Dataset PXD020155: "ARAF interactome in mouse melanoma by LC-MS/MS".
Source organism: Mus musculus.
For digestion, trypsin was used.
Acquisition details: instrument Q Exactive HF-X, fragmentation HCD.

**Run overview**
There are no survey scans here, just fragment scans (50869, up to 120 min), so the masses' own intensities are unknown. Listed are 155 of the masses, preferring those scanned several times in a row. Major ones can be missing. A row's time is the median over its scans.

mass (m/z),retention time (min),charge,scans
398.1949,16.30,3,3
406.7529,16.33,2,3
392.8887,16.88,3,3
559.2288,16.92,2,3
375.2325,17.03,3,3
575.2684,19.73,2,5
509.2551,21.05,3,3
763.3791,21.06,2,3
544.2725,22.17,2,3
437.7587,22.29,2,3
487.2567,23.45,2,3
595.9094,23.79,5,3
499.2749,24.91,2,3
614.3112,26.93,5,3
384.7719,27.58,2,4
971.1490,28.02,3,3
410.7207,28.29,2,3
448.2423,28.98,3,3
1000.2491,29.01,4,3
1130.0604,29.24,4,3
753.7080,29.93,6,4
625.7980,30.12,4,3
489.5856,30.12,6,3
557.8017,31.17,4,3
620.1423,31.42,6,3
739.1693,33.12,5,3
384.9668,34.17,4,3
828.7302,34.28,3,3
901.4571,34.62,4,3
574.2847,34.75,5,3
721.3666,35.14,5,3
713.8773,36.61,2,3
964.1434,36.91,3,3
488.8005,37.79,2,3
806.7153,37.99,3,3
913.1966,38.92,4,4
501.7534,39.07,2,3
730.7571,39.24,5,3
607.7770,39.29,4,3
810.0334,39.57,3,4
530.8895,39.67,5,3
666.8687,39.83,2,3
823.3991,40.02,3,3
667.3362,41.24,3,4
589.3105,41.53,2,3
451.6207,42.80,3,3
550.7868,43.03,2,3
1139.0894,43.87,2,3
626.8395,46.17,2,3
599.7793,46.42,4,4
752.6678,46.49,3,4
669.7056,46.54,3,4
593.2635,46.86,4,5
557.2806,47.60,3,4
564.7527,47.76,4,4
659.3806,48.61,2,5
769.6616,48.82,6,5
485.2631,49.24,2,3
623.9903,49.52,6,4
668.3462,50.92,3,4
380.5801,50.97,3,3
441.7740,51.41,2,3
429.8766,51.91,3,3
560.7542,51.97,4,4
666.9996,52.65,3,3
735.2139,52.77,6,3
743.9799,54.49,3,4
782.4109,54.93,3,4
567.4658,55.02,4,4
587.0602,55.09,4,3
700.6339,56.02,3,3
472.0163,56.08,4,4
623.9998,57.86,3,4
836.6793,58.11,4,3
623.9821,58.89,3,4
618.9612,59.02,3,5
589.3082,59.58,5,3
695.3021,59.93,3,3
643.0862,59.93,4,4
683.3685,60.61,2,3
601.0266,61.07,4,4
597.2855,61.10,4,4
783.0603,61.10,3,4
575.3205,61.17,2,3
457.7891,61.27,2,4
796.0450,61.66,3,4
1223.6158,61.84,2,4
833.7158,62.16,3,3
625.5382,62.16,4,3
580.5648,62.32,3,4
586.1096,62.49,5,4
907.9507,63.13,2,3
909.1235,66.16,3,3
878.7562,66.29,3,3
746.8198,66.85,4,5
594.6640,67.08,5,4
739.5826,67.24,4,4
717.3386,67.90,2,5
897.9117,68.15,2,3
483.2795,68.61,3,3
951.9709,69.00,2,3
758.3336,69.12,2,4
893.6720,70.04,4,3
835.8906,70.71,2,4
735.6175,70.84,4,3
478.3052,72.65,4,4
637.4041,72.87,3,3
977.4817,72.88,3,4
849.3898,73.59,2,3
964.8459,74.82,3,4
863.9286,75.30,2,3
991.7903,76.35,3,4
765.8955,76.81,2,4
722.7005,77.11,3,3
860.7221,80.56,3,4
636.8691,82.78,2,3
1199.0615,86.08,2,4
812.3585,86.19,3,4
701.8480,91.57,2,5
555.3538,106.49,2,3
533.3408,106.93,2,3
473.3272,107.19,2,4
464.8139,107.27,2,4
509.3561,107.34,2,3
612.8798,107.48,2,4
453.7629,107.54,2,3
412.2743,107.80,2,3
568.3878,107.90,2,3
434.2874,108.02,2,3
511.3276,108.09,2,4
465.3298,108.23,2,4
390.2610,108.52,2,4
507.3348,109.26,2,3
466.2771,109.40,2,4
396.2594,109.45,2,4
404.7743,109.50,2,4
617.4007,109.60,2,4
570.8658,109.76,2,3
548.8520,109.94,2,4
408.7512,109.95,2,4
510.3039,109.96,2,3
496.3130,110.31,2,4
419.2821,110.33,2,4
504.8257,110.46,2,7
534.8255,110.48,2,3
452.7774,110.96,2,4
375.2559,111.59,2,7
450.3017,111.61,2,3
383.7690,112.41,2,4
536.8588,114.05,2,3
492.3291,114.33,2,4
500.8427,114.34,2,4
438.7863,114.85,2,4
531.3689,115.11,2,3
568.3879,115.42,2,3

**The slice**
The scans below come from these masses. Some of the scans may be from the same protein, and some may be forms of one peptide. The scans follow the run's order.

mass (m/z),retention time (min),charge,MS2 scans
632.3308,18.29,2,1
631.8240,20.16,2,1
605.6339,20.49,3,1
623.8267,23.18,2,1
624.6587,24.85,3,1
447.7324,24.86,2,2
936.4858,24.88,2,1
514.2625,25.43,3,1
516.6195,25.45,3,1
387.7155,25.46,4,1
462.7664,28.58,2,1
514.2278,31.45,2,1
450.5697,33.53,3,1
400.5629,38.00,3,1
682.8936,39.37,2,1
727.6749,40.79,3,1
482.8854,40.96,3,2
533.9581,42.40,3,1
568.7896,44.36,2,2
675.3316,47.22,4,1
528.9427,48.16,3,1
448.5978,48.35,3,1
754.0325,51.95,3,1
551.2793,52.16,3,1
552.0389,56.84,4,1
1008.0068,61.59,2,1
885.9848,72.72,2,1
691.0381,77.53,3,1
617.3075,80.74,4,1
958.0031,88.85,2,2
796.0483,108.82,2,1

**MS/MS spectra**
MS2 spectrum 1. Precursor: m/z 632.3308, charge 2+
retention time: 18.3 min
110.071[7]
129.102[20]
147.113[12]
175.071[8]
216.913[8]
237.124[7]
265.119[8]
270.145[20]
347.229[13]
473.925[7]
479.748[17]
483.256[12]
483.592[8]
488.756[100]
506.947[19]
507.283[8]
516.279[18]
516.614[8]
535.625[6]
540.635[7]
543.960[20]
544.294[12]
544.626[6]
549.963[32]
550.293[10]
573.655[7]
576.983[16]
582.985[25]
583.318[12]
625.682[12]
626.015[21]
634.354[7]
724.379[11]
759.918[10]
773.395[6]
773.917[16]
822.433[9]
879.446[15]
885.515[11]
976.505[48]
Potential peptides:
#1 SSLPGSTTSNKGK (very high, 99%)
From: Trinucleotide repeat-containing gene 6B protein (Tnrc6b, Q8BKI2)
Peak labels:
129.102	y1-H2O
147.113	y1
175.071	b2
270.145	b3-H2O
479.748	y10-H2O++
488.756	y10++
516.279	y5-NH3
634.354	y6
822.433	y8
879.446	y9
976.505	y10

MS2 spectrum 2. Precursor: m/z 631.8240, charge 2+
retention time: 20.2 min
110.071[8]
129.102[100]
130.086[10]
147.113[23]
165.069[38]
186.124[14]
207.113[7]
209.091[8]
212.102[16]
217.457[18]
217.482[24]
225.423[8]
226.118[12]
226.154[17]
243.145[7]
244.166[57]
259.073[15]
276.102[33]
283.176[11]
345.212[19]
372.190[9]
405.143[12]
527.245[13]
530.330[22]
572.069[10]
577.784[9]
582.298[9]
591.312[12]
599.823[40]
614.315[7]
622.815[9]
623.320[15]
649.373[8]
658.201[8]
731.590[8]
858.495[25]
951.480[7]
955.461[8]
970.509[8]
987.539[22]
Potential peptides:
#1 M(ox)QENITGKTPK (very high, 99%)
From: Ribosomal L1 domain-containing protein 1 (Rsl1d1, Q8BVY0)
Peak labels:
129.102	y1-H2O
130.086	y1-NH3
147.113	y1
212.102	b2-CH4SO
226.154	y2-H2O
244.166	y2
259.073	b2-NH3
276.102	b2
345.212	y3
405.143	b3
530.330	y5
599.823	precursor-CH4SO++
622.815	precursor-H2O++
623.320	precursor-NH3++
858.495	y8
970.509	y9-NH3
987.539	y9

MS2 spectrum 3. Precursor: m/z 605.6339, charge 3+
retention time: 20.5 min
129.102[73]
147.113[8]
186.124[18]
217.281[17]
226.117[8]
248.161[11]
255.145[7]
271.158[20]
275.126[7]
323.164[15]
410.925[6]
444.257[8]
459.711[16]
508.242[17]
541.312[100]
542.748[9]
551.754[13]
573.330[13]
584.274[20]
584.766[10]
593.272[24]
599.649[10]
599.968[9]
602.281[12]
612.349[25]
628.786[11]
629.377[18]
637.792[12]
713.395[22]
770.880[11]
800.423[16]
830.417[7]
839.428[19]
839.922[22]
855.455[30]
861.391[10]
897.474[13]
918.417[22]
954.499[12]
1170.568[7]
Potential peptides:
#1 HHRVDSEGPSTAPTAPR (very high, 99%)
From: Multiple myeloma tumor-associated protein 2 homolog (Mmtag2, Q99LX5)
Peak labels:
255.145	y2-NH3
271.158	y5++
275.126	b2
323.164	b5++
444.257	y4
459.711	b8++
508.242	b9++
541.312	y5
542.748	b10-H2O++
551.754	b10++
593.272	b11-H2O++
599.968	precursor-NH3+++
602.281	b11++
612.349	y6
628.786	b12-H2O++
637.792	b12++
713.395	y7
770.880	y15++
800.423	y8
830.417	y16-H2O++
839.428	y16++
839.922	y16++ iso1
861.391	b7
897.474	y9
918.417	b8
954.499	y10
1170.568	y12

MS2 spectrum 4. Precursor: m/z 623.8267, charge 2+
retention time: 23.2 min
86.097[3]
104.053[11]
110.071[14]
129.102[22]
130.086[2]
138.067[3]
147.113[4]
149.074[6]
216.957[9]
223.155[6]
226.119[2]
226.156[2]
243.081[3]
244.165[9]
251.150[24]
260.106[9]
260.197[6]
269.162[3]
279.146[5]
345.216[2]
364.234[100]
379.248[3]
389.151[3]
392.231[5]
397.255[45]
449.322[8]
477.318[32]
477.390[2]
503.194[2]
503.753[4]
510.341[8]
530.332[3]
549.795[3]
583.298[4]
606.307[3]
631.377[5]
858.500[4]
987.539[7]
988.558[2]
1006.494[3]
Compared with scan 2, the neutral mass is about 15.99 Da lighter. Shared peaks include that scan's y1, y2, y3, y5, y8 and y9. Moved by the same mass: that scan's b2 to 260.106, b3 to 389.151.
Potential peptides:
#1 MQENITGKTPK (very high, 99%)
From: Ribosomal L1 domain-containing protein 1 (Rsl1d1, Q8BVY0)
Peak labels:
86.097	imm. L/I
104.053	imm. M
129.102	y1-H2O
130.086	y1-NH3
147.113	y1
226.156	y2-H2O
243.081	b2-NH3
244.165	y2
260.106	b2
345.216	y3
389.151	b3
503.194	b4
530.332	y5
549.795	y10-NH3++
631.377	y6
858.500	y8
987.539	y9

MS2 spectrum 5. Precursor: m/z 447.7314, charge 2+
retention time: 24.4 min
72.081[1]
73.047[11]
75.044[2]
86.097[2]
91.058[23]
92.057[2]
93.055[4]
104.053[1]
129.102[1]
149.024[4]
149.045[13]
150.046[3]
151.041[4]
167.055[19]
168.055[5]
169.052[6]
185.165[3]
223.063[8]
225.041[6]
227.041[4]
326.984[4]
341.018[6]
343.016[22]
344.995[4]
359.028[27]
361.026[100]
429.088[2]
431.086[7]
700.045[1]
Potential peptides: no peptide assigned

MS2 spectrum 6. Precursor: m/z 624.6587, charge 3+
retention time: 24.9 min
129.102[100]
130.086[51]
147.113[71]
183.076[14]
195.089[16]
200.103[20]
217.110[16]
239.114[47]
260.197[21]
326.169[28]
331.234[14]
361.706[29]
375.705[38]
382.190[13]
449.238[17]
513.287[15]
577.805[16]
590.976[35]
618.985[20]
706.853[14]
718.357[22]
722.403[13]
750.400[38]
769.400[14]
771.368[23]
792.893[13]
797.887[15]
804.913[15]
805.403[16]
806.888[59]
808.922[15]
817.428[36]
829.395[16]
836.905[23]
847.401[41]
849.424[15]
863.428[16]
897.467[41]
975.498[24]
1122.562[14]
Potential peptides:
#1 THQRQVFKEEEEAIK (very high, 99%)
From: E3 ubiquitin-protein ligase MYCBP2 (Mycbp2, Q7TPH6)
Peak labels:
129.102	y1-H2O
130.086	y1-NH3
147.113	y1
239.114	b2
260.197	y2
326.169	b5++
331.234	y3
375.705	b6++
449.238	b7++
513.287	b8++
577.805	b9++
590.976	y14+++
618.985	precursor-NH3+++
706.853	b11++
718.357	y6
722.403	a6
750.400	b6
771.368	b12++
797.887	b13-H2O++
806.888	b13++
808.922	y13-NH3++
817.428	y13++
829.395	y7-H2O
847.401	y7
863.428	b14++
897.467	b7
975.498	y8
1122.562	y9

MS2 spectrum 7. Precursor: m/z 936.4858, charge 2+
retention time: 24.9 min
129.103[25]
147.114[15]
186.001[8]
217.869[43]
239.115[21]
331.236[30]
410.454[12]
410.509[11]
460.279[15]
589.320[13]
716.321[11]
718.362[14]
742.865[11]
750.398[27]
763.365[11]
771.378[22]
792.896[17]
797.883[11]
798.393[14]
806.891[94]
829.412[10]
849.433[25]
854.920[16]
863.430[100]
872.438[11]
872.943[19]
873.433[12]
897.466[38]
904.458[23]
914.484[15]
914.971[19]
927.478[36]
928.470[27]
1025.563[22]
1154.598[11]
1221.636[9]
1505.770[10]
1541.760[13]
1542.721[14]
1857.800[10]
The same neutral mass as scan 6, at another charge and at about the same time. The peaks in common include scan 6's b6, b7, b12++, b13++, b14++, y1, y3 and y6.
Potential peptides:
#1 THQRQVFKEEEEAIK (very high, 99%)
From: E3 ubiquitin-protein ligase MYCBP2 (Mycbp2, Q7TPH6)
Peak labels:
129.103	y1-H2O
147.114	y1
239.115	b2
331.236	y3
460.279	y4
589.320	y5
718.362	y6
750.398	b6
771.378	b12++
797.883	b13-H2O++
806.891	b13++
854.920	b14-NH3++
863.430	b14++
897.466	b7
927.478	precursor-H2O++
1025.563	b8
1154.598	b9
1221.636	y10
1505.770	y12
1541.760	b12

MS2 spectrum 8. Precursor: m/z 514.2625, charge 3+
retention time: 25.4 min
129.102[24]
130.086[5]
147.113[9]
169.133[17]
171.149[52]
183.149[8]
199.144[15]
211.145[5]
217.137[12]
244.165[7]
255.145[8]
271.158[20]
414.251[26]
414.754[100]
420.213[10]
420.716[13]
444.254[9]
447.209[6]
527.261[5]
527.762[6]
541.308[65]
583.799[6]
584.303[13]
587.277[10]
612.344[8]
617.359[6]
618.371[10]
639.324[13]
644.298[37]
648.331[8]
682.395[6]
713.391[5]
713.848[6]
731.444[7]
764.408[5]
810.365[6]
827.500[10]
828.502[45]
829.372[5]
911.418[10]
Compared with scan 3, the neutral mass is about 274.11 Da lighter. Shared peaks include scan 3's y4, y5, y5++, y6 and y7. Shifted by that mass: that scan's b7 to 587.277 (b5 here), b8 to 644.298 (b6 here).
Potential peptides:
#1 RVDSEGPSTAPTAPR (high, 90%)
From: Multiple myeloma tumor-associated protein 2 homolog (Mmtag2, Q99LX5)
Peak labels:
255.145	y2-NH3
271.158	y5++
444.254	y4
541.308	y5
587.277	b5
612.344	y6
644.298	b6
713.391	y7
810.365	b8-H2O
911.418	b9-H2O

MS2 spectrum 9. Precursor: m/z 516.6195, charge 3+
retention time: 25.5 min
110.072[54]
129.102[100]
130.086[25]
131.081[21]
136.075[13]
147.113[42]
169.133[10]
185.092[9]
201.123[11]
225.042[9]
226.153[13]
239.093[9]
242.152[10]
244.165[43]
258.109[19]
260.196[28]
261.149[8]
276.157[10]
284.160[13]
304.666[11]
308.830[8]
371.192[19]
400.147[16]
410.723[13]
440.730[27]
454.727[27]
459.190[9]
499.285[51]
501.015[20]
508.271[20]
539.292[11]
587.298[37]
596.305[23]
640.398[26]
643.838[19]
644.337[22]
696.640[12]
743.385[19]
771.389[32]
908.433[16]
Potential peptides:
#1 RLNHSYHPVSLPK (very high, 99%)
From: Ubiquitin carboxyl-terminal hydrolase CYLD (Cyld, Q80TQ2)
Peak labels:
110.072	imm. H
129.102	y1-H2O
130.086	y1-NH3
136.075	imm. Y
147.113	y1
201.123	internal SL
226.153	y2-H2O
244.165	y2
261.149	b4++
284.160	internal PVS
304.666	b5++
454.727	b7++
587.298	b10-H2O++
596.305	b10++
640.398	y6
643.838	b11-H2O++
644.337	b11-NH3++
771.389	b6

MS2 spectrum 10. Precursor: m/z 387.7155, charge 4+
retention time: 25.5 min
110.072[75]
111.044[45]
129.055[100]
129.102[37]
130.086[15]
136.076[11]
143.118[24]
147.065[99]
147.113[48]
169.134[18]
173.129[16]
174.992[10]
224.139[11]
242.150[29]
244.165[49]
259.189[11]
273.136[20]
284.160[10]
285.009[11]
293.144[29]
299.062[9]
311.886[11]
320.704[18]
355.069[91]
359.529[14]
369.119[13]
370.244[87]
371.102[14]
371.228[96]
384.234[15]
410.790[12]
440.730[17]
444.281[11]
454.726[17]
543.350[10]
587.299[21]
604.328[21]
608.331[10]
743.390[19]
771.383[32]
The same neutral mass as scan 9, at another charge and at about the same time. Recurring here: that scan's b6, b7++, y1 and y2.
Potential peptides:
#1 RLNHSYHPVSLPK (very high, 99%)
From: Ubiquitin carboxyl-terminal hydrolase CYLD (Cyld, Q80TQ2)
Peak labels:
110.072	imm. H
129.102	y1-H2O
130.086	y1-NH3
136.076	imm. Y
147.113	y1
244.165	y2
284.160	internal PVS
320.704	y6++
384.234	b3
444.281	y4
454.726	b7++
543.350	y5
587.299	b10-H2O++
608.331	b5
743.390	a6
771.383	b6

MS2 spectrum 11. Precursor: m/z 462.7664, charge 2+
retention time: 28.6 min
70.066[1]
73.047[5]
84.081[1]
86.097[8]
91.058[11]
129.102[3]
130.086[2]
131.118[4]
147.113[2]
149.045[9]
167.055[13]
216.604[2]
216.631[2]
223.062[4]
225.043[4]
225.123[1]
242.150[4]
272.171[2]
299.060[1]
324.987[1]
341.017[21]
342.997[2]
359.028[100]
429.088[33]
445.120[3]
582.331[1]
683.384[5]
Potential peptides:
#1 LQTGGPVPR (high, 90%)
From: MAP3K12-binding inhibitory protein 1 (Mbip, Q99LQ1)
Peak labels:
70.066	imm. P
86.097	imm. L/I
225.123	b2-NH3
242.150	b2
272.171	y2
582.331	y6
683.384	y7

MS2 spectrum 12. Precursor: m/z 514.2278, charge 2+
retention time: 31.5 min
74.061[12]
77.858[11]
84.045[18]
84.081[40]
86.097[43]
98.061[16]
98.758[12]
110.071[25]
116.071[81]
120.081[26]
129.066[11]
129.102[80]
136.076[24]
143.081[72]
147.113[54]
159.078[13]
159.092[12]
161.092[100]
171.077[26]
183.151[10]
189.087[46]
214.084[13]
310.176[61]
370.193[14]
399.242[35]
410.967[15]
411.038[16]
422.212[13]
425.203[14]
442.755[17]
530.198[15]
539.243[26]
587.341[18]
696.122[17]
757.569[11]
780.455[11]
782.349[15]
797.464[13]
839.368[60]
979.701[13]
Potential peptides:
#1 STGGWNDYK (very high, 99%)
From: Trinucleotide repeat-containing gene 6B protein (Tnrc6b, Q8BKI2)
Peak labels:
74.061	imm. T
84.081	imm. K-NH3
129.102	y1-H2O
136.076	imm. Y
147.113	y1
159.092	imm. W
161.092	a2
171.077	b2-H2O
189.087	b2
310.176	y2
425.203	y3
539.243	y4
782.349	y6
839.368	y7

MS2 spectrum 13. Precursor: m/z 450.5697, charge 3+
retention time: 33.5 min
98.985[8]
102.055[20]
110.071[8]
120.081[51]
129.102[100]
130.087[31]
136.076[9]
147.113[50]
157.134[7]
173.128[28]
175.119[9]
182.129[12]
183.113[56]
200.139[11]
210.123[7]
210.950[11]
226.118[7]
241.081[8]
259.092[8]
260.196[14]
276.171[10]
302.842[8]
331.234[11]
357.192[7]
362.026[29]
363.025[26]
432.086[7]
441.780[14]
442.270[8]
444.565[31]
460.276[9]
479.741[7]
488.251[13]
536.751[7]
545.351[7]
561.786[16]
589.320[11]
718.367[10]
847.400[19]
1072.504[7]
Against scan 6, the neutral mass is about 522.27 Da lighter. Recurring here: that scan's y1, y2, y3, y6 and y7.
Potential peptides:
#1 QVFKEEEEAIK (very high, 99%)
From: E3 ubiquitin-protein ligase MYCBP2 (Mycbp2, Q7TPH6)
Peak labels:
102.055	imm. E
120.081	imm. F
129.102	y1-H2O
130.087	y1-NH3
147.113	y1
200.139	a2
210.123	b2-H2O
241.081	internal EE-H2O
259.092	internal EE
260.196	y2
276.171	internal FK
331.234	y3
357.192	b3-H2O
442.270	y4-H2O
444.565	precursor-H2O+++
460.276	y4
479.741	y8-NH3++
488.251	y8++
536.751	b9-H2O++
561.786	y9++
589.320	y5
718.367	y6
847.400	y7
1072.504	b9-H2O

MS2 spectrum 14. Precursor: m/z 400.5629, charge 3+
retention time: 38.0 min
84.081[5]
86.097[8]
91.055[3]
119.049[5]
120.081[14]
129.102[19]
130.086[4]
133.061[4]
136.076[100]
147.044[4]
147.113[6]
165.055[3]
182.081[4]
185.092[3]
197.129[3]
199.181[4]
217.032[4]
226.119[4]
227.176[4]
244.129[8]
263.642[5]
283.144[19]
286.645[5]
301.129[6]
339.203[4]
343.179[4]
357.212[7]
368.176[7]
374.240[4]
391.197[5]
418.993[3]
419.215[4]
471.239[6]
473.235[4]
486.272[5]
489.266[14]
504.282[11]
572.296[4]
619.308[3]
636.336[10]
Potential peptides:
#1 QLNLRDDVVK (low, 60%)
From: MAP3K12-binding inhibitory protein 1 (Mbip, Q99LQ1), if the peptide is right
Peak labels:
84.081	imm. K-NH3
86.097	imm. L/I
129.102	y1-H2O
130.086	y1-NH3
147.113	y1
419.215	b7-H2O++

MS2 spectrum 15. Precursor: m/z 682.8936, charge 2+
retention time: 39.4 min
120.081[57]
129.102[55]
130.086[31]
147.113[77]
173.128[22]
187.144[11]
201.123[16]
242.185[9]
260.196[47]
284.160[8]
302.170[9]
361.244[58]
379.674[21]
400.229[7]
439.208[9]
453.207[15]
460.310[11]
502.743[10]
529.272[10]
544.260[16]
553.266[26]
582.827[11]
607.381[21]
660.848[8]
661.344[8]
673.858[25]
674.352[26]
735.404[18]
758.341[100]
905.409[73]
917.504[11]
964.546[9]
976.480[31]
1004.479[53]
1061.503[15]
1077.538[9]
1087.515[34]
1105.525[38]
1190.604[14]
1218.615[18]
Potential peptides:
#1 TVTVTKPTGVSFK (high, 90%)
From: CCR4-NOT transcription complex subunit 1 (Cnot1, Q6ZQ08)
Peak labels:
120.081	imm. F
129.102	y1-H2O
130.086	y1-NH3
147.113	y1
173.128	a2
201.123	b2
284.160	b3-H2O
302.170	b3
735.404	y7
964.546	y9
Probable second peptide in the scan: RTAAENDFVTLK/2 at m/z 682.86, with y2 260.196, y3 361.244, b4 400.229, y4 460.310, b5 529.272, y5 607.381, b7 758.341, b8 905.409, b9 1004.479, b10 1105.525, b11 1218.615

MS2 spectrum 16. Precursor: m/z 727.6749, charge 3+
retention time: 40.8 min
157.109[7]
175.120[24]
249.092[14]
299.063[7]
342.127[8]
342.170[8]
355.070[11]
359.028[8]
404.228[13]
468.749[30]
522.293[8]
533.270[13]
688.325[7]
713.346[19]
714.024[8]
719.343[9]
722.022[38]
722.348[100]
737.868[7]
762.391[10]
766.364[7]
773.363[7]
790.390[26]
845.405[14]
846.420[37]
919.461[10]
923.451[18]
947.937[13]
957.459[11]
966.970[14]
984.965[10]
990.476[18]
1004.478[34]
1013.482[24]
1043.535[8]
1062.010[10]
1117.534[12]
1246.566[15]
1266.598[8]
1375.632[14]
Potential peptides:
#1 M(ox)TSGVSQGEWKQPTGSDELK (high, 90%)
From: Trinucleotide repeat-containing gene 6B protein (Tnrc6b, Q8BKI2)
Peak labels:
249.092	b2
737.868	y13++
845.405	y15++
846.420	y8
923.451	y17++
957.459	y9-NH3
966.970	y18++

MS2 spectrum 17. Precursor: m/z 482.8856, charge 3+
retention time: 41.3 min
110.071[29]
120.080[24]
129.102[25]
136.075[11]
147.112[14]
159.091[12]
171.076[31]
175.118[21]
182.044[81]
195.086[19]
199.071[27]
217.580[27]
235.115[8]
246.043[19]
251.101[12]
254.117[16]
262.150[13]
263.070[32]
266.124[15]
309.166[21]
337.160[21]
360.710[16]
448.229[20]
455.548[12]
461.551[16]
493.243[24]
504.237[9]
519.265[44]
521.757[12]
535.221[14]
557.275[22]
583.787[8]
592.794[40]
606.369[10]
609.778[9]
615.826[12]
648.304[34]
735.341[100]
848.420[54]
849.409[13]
Potential peptides:
#1 DM(ox)AAGHLSEAWSR (very high, 99%)
From: E3 ubiquitin-protein ligase MYCBP2 (Mycbp2, Q7TPH6)
Peak labels:
110.071	imm. H
159.091	imm. W
175.118	y1
195.086	internal GH
199.071	b2-CH4SO
262.150	y2
263.070	b2
266.124	internal AGH
337.160	internal AAGH
448.229	y3
461.551	precursor-CH4SO+++
493.243	y8++
519.265	y4
521.757	y9++
535.221	b6-CH4SO
557.275	y10++
583.787	y11-H2O++
592.794	y11++
648.304	y5
735.341	y6
848.420	y7

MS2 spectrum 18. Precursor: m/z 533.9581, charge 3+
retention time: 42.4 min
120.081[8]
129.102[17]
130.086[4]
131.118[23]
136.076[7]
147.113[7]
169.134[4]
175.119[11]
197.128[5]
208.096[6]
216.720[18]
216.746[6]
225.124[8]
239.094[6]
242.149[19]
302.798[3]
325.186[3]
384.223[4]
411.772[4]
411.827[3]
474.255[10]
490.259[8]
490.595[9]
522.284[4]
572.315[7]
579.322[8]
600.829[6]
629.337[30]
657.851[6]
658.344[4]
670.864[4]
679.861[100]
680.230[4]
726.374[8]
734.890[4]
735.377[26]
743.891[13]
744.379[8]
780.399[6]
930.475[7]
Potential peptides:
#1 LQTGGPVPRDIYQR (very high, 99%)
From: MAP3K12-binding inhibitory protein 1 (Mbip, Q99LQ1)
Peak labels:
136.076	imm. Y
169.134	internal PV-CO
175.119	y1
197.128	internal PV
225.124	b2-NH3
242.149	b2
325.186	b3-H2O
474.255	y7++
572.315	y9++
579.322	y4
600.829	y10++
629.337	y11++
679.861	y12++
734.890	y13-H2O++
735.377	y13-NH3++
743.891	y13++
930.475	y7-NH3

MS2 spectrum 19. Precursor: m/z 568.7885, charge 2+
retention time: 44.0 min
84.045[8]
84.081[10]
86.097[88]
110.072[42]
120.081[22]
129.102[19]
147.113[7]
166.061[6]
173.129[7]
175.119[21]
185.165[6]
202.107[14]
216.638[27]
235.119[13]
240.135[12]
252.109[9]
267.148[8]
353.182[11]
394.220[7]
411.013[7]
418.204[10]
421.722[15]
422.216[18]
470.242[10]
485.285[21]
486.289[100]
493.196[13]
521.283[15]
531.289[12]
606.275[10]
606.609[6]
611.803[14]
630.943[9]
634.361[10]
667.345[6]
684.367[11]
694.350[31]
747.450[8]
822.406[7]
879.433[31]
Potential peptides:
#1 GSIGQYIQDR (very high, 99%)
From: Ubiquitin carboxyl-terminal hydrolase CYLD (Cyld, Q80TQ2)
Peak labels:
84.045	imm. Q-NH3
86.097	imm. L/I
175.119	y1
240.135	b3-H2O
418.204	y3
531.289	y4
694.350	y5
822.406	y6
879.433	y7

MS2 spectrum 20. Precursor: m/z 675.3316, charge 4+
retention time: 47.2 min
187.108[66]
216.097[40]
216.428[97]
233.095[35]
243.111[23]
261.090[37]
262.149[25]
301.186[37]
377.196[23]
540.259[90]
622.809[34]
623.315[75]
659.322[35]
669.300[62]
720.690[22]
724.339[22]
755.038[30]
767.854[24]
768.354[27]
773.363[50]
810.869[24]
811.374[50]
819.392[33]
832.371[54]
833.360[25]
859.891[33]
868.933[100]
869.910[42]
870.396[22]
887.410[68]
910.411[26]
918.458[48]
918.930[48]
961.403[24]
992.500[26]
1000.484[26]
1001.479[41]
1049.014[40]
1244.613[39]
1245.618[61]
Potential peptides:
#1 MENAGVNFVVSGREQAQIHNTDGPK (high, 90%)
From: Trinucleotide repeat-containing gene 6B protein (Tnrc6b, Q8BKI2)
Peak labels:
233.095	a2
261.090	b2
301.186	y3
768.354	y7
810.869	y15-NH3++
819.392	y15++
868.933	y16++
918.458	y17++
1049.014	y19++

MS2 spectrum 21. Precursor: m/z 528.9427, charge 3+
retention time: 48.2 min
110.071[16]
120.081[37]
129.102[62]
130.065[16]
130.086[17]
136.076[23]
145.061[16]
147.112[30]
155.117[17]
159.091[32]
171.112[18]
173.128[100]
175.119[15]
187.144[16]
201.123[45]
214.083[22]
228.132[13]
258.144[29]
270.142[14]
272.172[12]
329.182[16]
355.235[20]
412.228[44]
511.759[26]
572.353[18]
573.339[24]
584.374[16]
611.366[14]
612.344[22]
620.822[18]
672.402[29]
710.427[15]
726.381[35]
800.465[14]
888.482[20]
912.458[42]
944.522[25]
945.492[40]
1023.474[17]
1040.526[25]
Potential peptides:
#1 GSSISIQWNSIHQK (very high, 99%)
From: Mediator of RNA polymerase II transcription subunit 14 (Med14, A2ABV5)
Peak labels:
110.071	imm. H
129.102	y1-H2O
130.086	y1-NH3
145.061	b2
147.112	y1
159.091	imm. W
214.083	b3-H2O
258.144	y2-NH3
329.182	internal SIQ
412.228	y3
511.759	y8-H2O++
612.344	y5
620.822	y10++
726.381	y6
912.458	y7
1040.526	y8

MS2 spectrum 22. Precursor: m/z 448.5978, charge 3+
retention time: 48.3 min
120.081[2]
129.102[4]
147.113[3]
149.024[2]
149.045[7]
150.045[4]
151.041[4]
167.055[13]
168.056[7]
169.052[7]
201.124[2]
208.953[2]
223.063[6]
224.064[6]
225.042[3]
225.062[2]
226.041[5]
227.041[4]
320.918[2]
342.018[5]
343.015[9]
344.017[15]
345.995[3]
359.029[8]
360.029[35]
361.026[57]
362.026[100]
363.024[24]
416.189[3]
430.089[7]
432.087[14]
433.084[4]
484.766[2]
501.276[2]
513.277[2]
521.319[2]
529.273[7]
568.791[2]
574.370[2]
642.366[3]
Potential peptides:
#1 RSDGLLQLWKK (high, 90%)
From: Pleckstrin homology-like domain family A member 1 (Phlda1, Q62392)
Peak labels:
129.102	y1-H2O
147.113	y1
416.189	b4
501.276	a5
529.273	b5
574.370	y4

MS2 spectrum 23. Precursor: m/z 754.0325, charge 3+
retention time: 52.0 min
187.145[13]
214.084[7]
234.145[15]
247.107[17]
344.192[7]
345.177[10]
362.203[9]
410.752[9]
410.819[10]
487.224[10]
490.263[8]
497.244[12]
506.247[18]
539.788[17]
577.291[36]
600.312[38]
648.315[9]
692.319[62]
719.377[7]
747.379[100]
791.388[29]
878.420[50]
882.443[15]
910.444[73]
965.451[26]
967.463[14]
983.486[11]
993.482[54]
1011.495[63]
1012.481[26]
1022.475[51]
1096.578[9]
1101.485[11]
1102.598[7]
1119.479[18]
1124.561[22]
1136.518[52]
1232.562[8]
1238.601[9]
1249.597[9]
Potential peptides:
#1 NRSELFYTLNGSSVDSQQSK (very high, 99%)
From: Ubiquitin carboxyl-terminal hydrolase CYLD (Cyld, Q80TQ2)
Peak labels:
234.145	y2
344.192	y3-H2O
345.177	y3-NH3
362.203	y3
487.224	b4
490.263	y4
497.244	b8-H2O++
506.247	b8++
577.291	y5
600.312	b5
648.315	b11++
692.319	y6
719.377	a6
747.379	b6
791.388	y7
878.420	y8
882.443	a7
910.444	b7
965.451	y9
983.486	a8
993.482	b8-H2O
1011.495	b8
1022.475	y10
1096.578	a9
1119.479	y11-NH3
1124.561	b9
1136.518	y11
1232.562	y12-NH3
1238.601	b10
1249.597	y12

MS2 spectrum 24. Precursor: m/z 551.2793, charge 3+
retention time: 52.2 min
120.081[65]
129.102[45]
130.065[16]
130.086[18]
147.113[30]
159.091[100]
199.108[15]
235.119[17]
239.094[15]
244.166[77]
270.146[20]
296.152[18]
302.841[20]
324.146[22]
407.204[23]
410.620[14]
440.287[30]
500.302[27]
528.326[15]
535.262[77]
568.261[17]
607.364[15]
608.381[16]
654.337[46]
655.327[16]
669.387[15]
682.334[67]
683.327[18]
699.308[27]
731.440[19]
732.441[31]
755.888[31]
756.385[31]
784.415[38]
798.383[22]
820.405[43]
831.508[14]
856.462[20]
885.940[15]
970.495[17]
Potential peptides:
#1 RSYQFWDTQPVPK (very high, 99%)
From: Glycylpeptide N-tetradecanoyltransferase 1 (Nmt1, O70310)
Peak labels:
120.081	imm. F
129.102	y1-H2O
130.086	y1-NH3
147.113	y1
159.091	imm. W
244.166	y2
407.204	b3
440.287	y4
535.262	b4
654.337	a5
669.387	y6
682.334	b5
784.415	y7
970.495	y8

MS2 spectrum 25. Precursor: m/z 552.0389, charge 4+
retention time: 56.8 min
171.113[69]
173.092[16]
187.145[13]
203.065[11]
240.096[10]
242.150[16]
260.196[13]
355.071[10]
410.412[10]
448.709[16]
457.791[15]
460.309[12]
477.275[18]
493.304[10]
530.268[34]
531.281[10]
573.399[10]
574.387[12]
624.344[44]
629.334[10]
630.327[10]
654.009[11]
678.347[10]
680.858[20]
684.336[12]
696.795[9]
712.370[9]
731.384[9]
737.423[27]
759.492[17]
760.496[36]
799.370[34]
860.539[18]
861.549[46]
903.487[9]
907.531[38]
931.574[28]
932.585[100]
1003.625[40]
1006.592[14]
Potential peptides:
#1 ATSDADLKEHMVGIIFSRSK (high, 90%)
From: E3 ubiquitin-protein ligase MYCBP2 (Mycbp2, Q7TPH6)
Peak labels:
173.092	b2
477.275	y4
624.344	y5
629.334	y11-NH3++
678.347	y18+++
737.423	y6
907.531	y8
1006.592	y9
Probable second peptide in the scan: VAATSVITIVK/2 at m/z 551.35, with b2 171.113, b3 242.150, y4 460.309, y7 759.492, y8 860.539, y9 931.574

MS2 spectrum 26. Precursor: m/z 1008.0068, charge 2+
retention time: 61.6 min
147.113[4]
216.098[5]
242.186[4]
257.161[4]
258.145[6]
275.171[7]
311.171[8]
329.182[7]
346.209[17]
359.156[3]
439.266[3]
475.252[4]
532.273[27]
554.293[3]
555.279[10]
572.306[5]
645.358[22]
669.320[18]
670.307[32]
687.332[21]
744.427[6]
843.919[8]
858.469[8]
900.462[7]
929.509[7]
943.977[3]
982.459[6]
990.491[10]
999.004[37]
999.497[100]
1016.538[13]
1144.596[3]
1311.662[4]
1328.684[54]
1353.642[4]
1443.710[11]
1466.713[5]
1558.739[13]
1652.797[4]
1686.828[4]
Potential peptides:
#1 DRACLQNQPNNGLSTKQK (low, 60%)
From: Spermatogenic leucine zipper protein 1 (Spz1, Q99MY0), if the peptide is right
Peak labels:
147.113	y1
257.161	y2-H2O
258.145	y2-NH3
275.171	y2
669.320	b6-H2O
670.307	b6-NH3
687.332	b6
744.427	y7-NH3
858.469	y8-NH3
999.004	precursor-H2O++
999.497	precursor-NH3++
1311.662	y12-NH3
1328.684	y12

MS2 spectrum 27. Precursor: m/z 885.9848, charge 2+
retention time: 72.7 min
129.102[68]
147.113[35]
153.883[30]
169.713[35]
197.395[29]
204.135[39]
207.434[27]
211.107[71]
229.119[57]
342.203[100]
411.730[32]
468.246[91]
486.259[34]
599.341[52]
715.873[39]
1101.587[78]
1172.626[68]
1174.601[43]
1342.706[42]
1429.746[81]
Potential peptides:
#1 (ac)-SVLSGLASEPRTPLSSK (high, 90%)
From: Transforming growth factor beta regulator 1 (Tbrg1, Q3UB74)
Peak labels:
129.102	y1-H2O
147.113	y1
211.107	b2-H2O
229.119	b2
342.203	b3
468.246	b5-H2O
486.259	b5
599.341	b6
1101.587	y10
1172.626	y11
1429.746	y14

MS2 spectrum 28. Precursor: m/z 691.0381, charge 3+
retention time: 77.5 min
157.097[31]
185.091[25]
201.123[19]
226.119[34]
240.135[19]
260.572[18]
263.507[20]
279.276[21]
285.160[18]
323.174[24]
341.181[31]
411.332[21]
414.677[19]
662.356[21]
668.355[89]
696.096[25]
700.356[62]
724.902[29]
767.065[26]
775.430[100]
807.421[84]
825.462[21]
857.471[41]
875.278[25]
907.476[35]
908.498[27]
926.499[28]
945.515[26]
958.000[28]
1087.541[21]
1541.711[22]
Potential peptides:
#1 GVTTVTLPM(ox)IFNSSYLRR (low, 60%)
From: E3 ubiquitin-protein ligase MYCBP2 (Mycbp2, Q7TPH6), if the peptide is right
Peak labels:
157.097	b2
240.135	b3-H2O
341.181	b4-H2O
668.355	y11-CH4SO++
700.356	y11++
807.421	y13++
907.476	y15++
958.000	y16++

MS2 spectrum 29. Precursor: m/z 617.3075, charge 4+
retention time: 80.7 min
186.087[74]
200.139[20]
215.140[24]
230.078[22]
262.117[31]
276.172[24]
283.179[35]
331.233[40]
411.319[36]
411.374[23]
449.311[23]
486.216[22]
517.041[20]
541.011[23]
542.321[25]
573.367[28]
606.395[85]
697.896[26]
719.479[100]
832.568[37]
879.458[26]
Potential peptides: no confident match

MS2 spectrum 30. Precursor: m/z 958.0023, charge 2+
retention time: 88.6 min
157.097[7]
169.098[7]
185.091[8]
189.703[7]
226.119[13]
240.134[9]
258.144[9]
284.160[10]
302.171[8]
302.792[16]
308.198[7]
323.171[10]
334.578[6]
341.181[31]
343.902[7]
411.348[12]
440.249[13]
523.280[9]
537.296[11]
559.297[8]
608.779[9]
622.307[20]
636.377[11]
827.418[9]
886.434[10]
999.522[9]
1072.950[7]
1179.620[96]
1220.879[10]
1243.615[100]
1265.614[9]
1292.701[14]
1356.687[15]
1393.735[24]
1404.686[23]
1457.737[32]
Potential peptides:
#1 GVTTVTLPM(ox)IFNSSYLR (high, 90%)
From: E3 ubiquitin-protein ligase MYCBP2 (Mycbp2, Q7TPH6)
Peak labels:
157.097	b2
240.134	b3-H2O
258.144	b3
284.160	internal VTT-H2O
302.171	internal VTT
341.181	b4-H2O
440.249	b5-H2O
622.307	y10++
886.434	y7
999.522	y8
1243.615	y10
1292.701	y11-CH4SO
1356.687	y11
1393.735	y12-CH4SO
1457.737	y12

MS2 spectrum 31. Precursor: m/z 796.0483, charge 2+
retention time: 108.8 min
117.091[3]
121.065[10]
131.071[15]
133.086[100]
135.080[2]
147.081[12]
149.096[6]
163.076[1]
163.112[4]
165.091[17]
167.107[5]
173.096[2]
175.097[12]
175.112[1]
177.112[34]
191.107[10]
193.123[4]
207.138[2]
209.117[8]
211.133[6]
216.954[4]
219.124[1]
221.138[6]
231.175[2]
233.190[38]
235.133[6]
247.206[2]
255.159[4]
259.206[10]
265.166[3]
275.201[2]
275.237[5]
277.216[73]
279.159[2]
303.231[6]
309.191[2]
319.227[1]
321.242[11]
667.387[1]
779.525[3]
Potential peptides: no reliable match

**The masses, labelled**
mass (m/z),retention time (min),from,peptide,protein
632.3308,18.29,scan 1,SSLPGSTTSNKGK,Tnrc6b
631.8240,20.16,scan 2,M(ox)QENITGKTPK,Rsl1d1
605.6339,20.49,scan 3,HHRVDSEGPSTAPTAPR,Mmtag2
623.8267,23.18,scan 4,MQENITGKTPK,Rsl1d1
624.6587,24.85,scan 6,THQRQVFKEEEEAIK,Mycbp2
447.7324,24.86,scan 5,no label,-
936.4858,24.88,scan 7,THQRQVFKEEEEAIK,Mycbp2
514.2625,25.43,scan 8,RVDSEGPSTAPTAPR,Mmtag2
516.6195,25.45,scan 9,RLNHSYHPVSLPK,Cyld
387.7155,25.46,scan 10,RLNHSYHPVSLPK,Cyld
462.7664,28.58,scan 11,LQTGGPVPR,Mbip
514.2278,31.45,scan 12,STGGWNDYK,Tnrc6b
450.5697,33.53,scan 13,QVFKEEEEAIK,Mycbp2
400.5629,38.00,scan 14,QLNLRDDVVK (uncertain),"Mbip, if the peptide is right"
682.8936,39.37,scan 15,TVTVTKPTGVSFK,Cnot1
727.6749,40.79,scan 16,M(ox)TSGVSQGEWKQPTGSDELK,Tnrc6b
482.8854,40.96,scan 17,DM(ox)AAGHLSEAWSR,Mycbp2
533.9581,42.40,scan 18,LQTGGPVPRDIYQR,Mbip
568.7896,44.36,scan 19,GSIGQYIQDR,Cyld
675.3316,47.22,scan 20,MENAGVNFVVSGREQAQIHNTDGPK,Tnrc6b
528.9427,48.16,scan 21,GSSISIQWNSIHQK,Med14
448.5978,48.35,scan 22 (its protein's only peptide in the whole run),RSDGLLQLWKK,Phlda1 (rests on one peptide)
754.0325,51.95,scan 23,NRSELFYTLNGSSVDSQQSK,Cyld
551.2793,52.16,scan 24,RSYQFWDTQPVPK,Nmt1
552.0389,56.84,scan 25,ATSDADLKEHMVGIIFSRSK,Mycbp2
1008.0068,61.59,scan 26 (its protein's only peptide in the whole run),DRACLQNQPNNGLSTKQK (uncertain),"Spz1, if the peptide is right (rests on one peptide)"
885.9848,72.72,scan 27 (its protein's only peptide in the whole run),(ac)-SVLSGLASEPRTPLSSK,Tbrg1 (rests on one peptide)
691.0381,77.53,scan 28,GVTTVTLPM(ox)IFNSSYLRR (uncertain),"Mycbp2, if the peptide is right"
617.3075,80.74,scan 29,no label,-
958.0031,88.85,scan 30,GVTTVTLPM(ox)IFNSSYLR,Mycbp2
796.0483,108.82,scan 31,no label,-

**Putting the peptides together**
- Scans 1, 12, 16 and 20: 4 peptides of Trinucleotide repeat-containing gene 6B protein (Tnrc6b, Q8BKI2). These scans cover residues 266-278, 387-411, 539-558 and 731-739 of its 1810 residues.
- Scans 3 and 8: 2 peptides of Multiple myeloma tumor-associated protein 2 homolog (Mmtag2, Q99LX5). These scans cover residues 150-166 of its 260 residues.
- Scans 6, 7, 13, 17, 25 and 30: 5 peptides of E3 ubiquitin-protein ligase MYCBP2 (Mycbp2, Q7TPH6). These scans cover residues 4013-4032, 4210-4226, 4252-4264 and 4368-4382 of its 4749 residues. Scan 28 may belong here too.
- Scans 9, 10, 19 and 23: 3 peptides of Ubiquitin carboxyl-terminal hydrolase CYLD (Cyld, Q80TQ2). These scans cover residues 44-53, 347-366 and 826-838 of its 952 residues.
- Scans 11 and 18: 2 peptides of MAP3K12-binding inhibitory protein 1 (Mbip, Q99LQ1). These scans cover residues 259-272 of its 341 residues. Scan 14 may belong here too.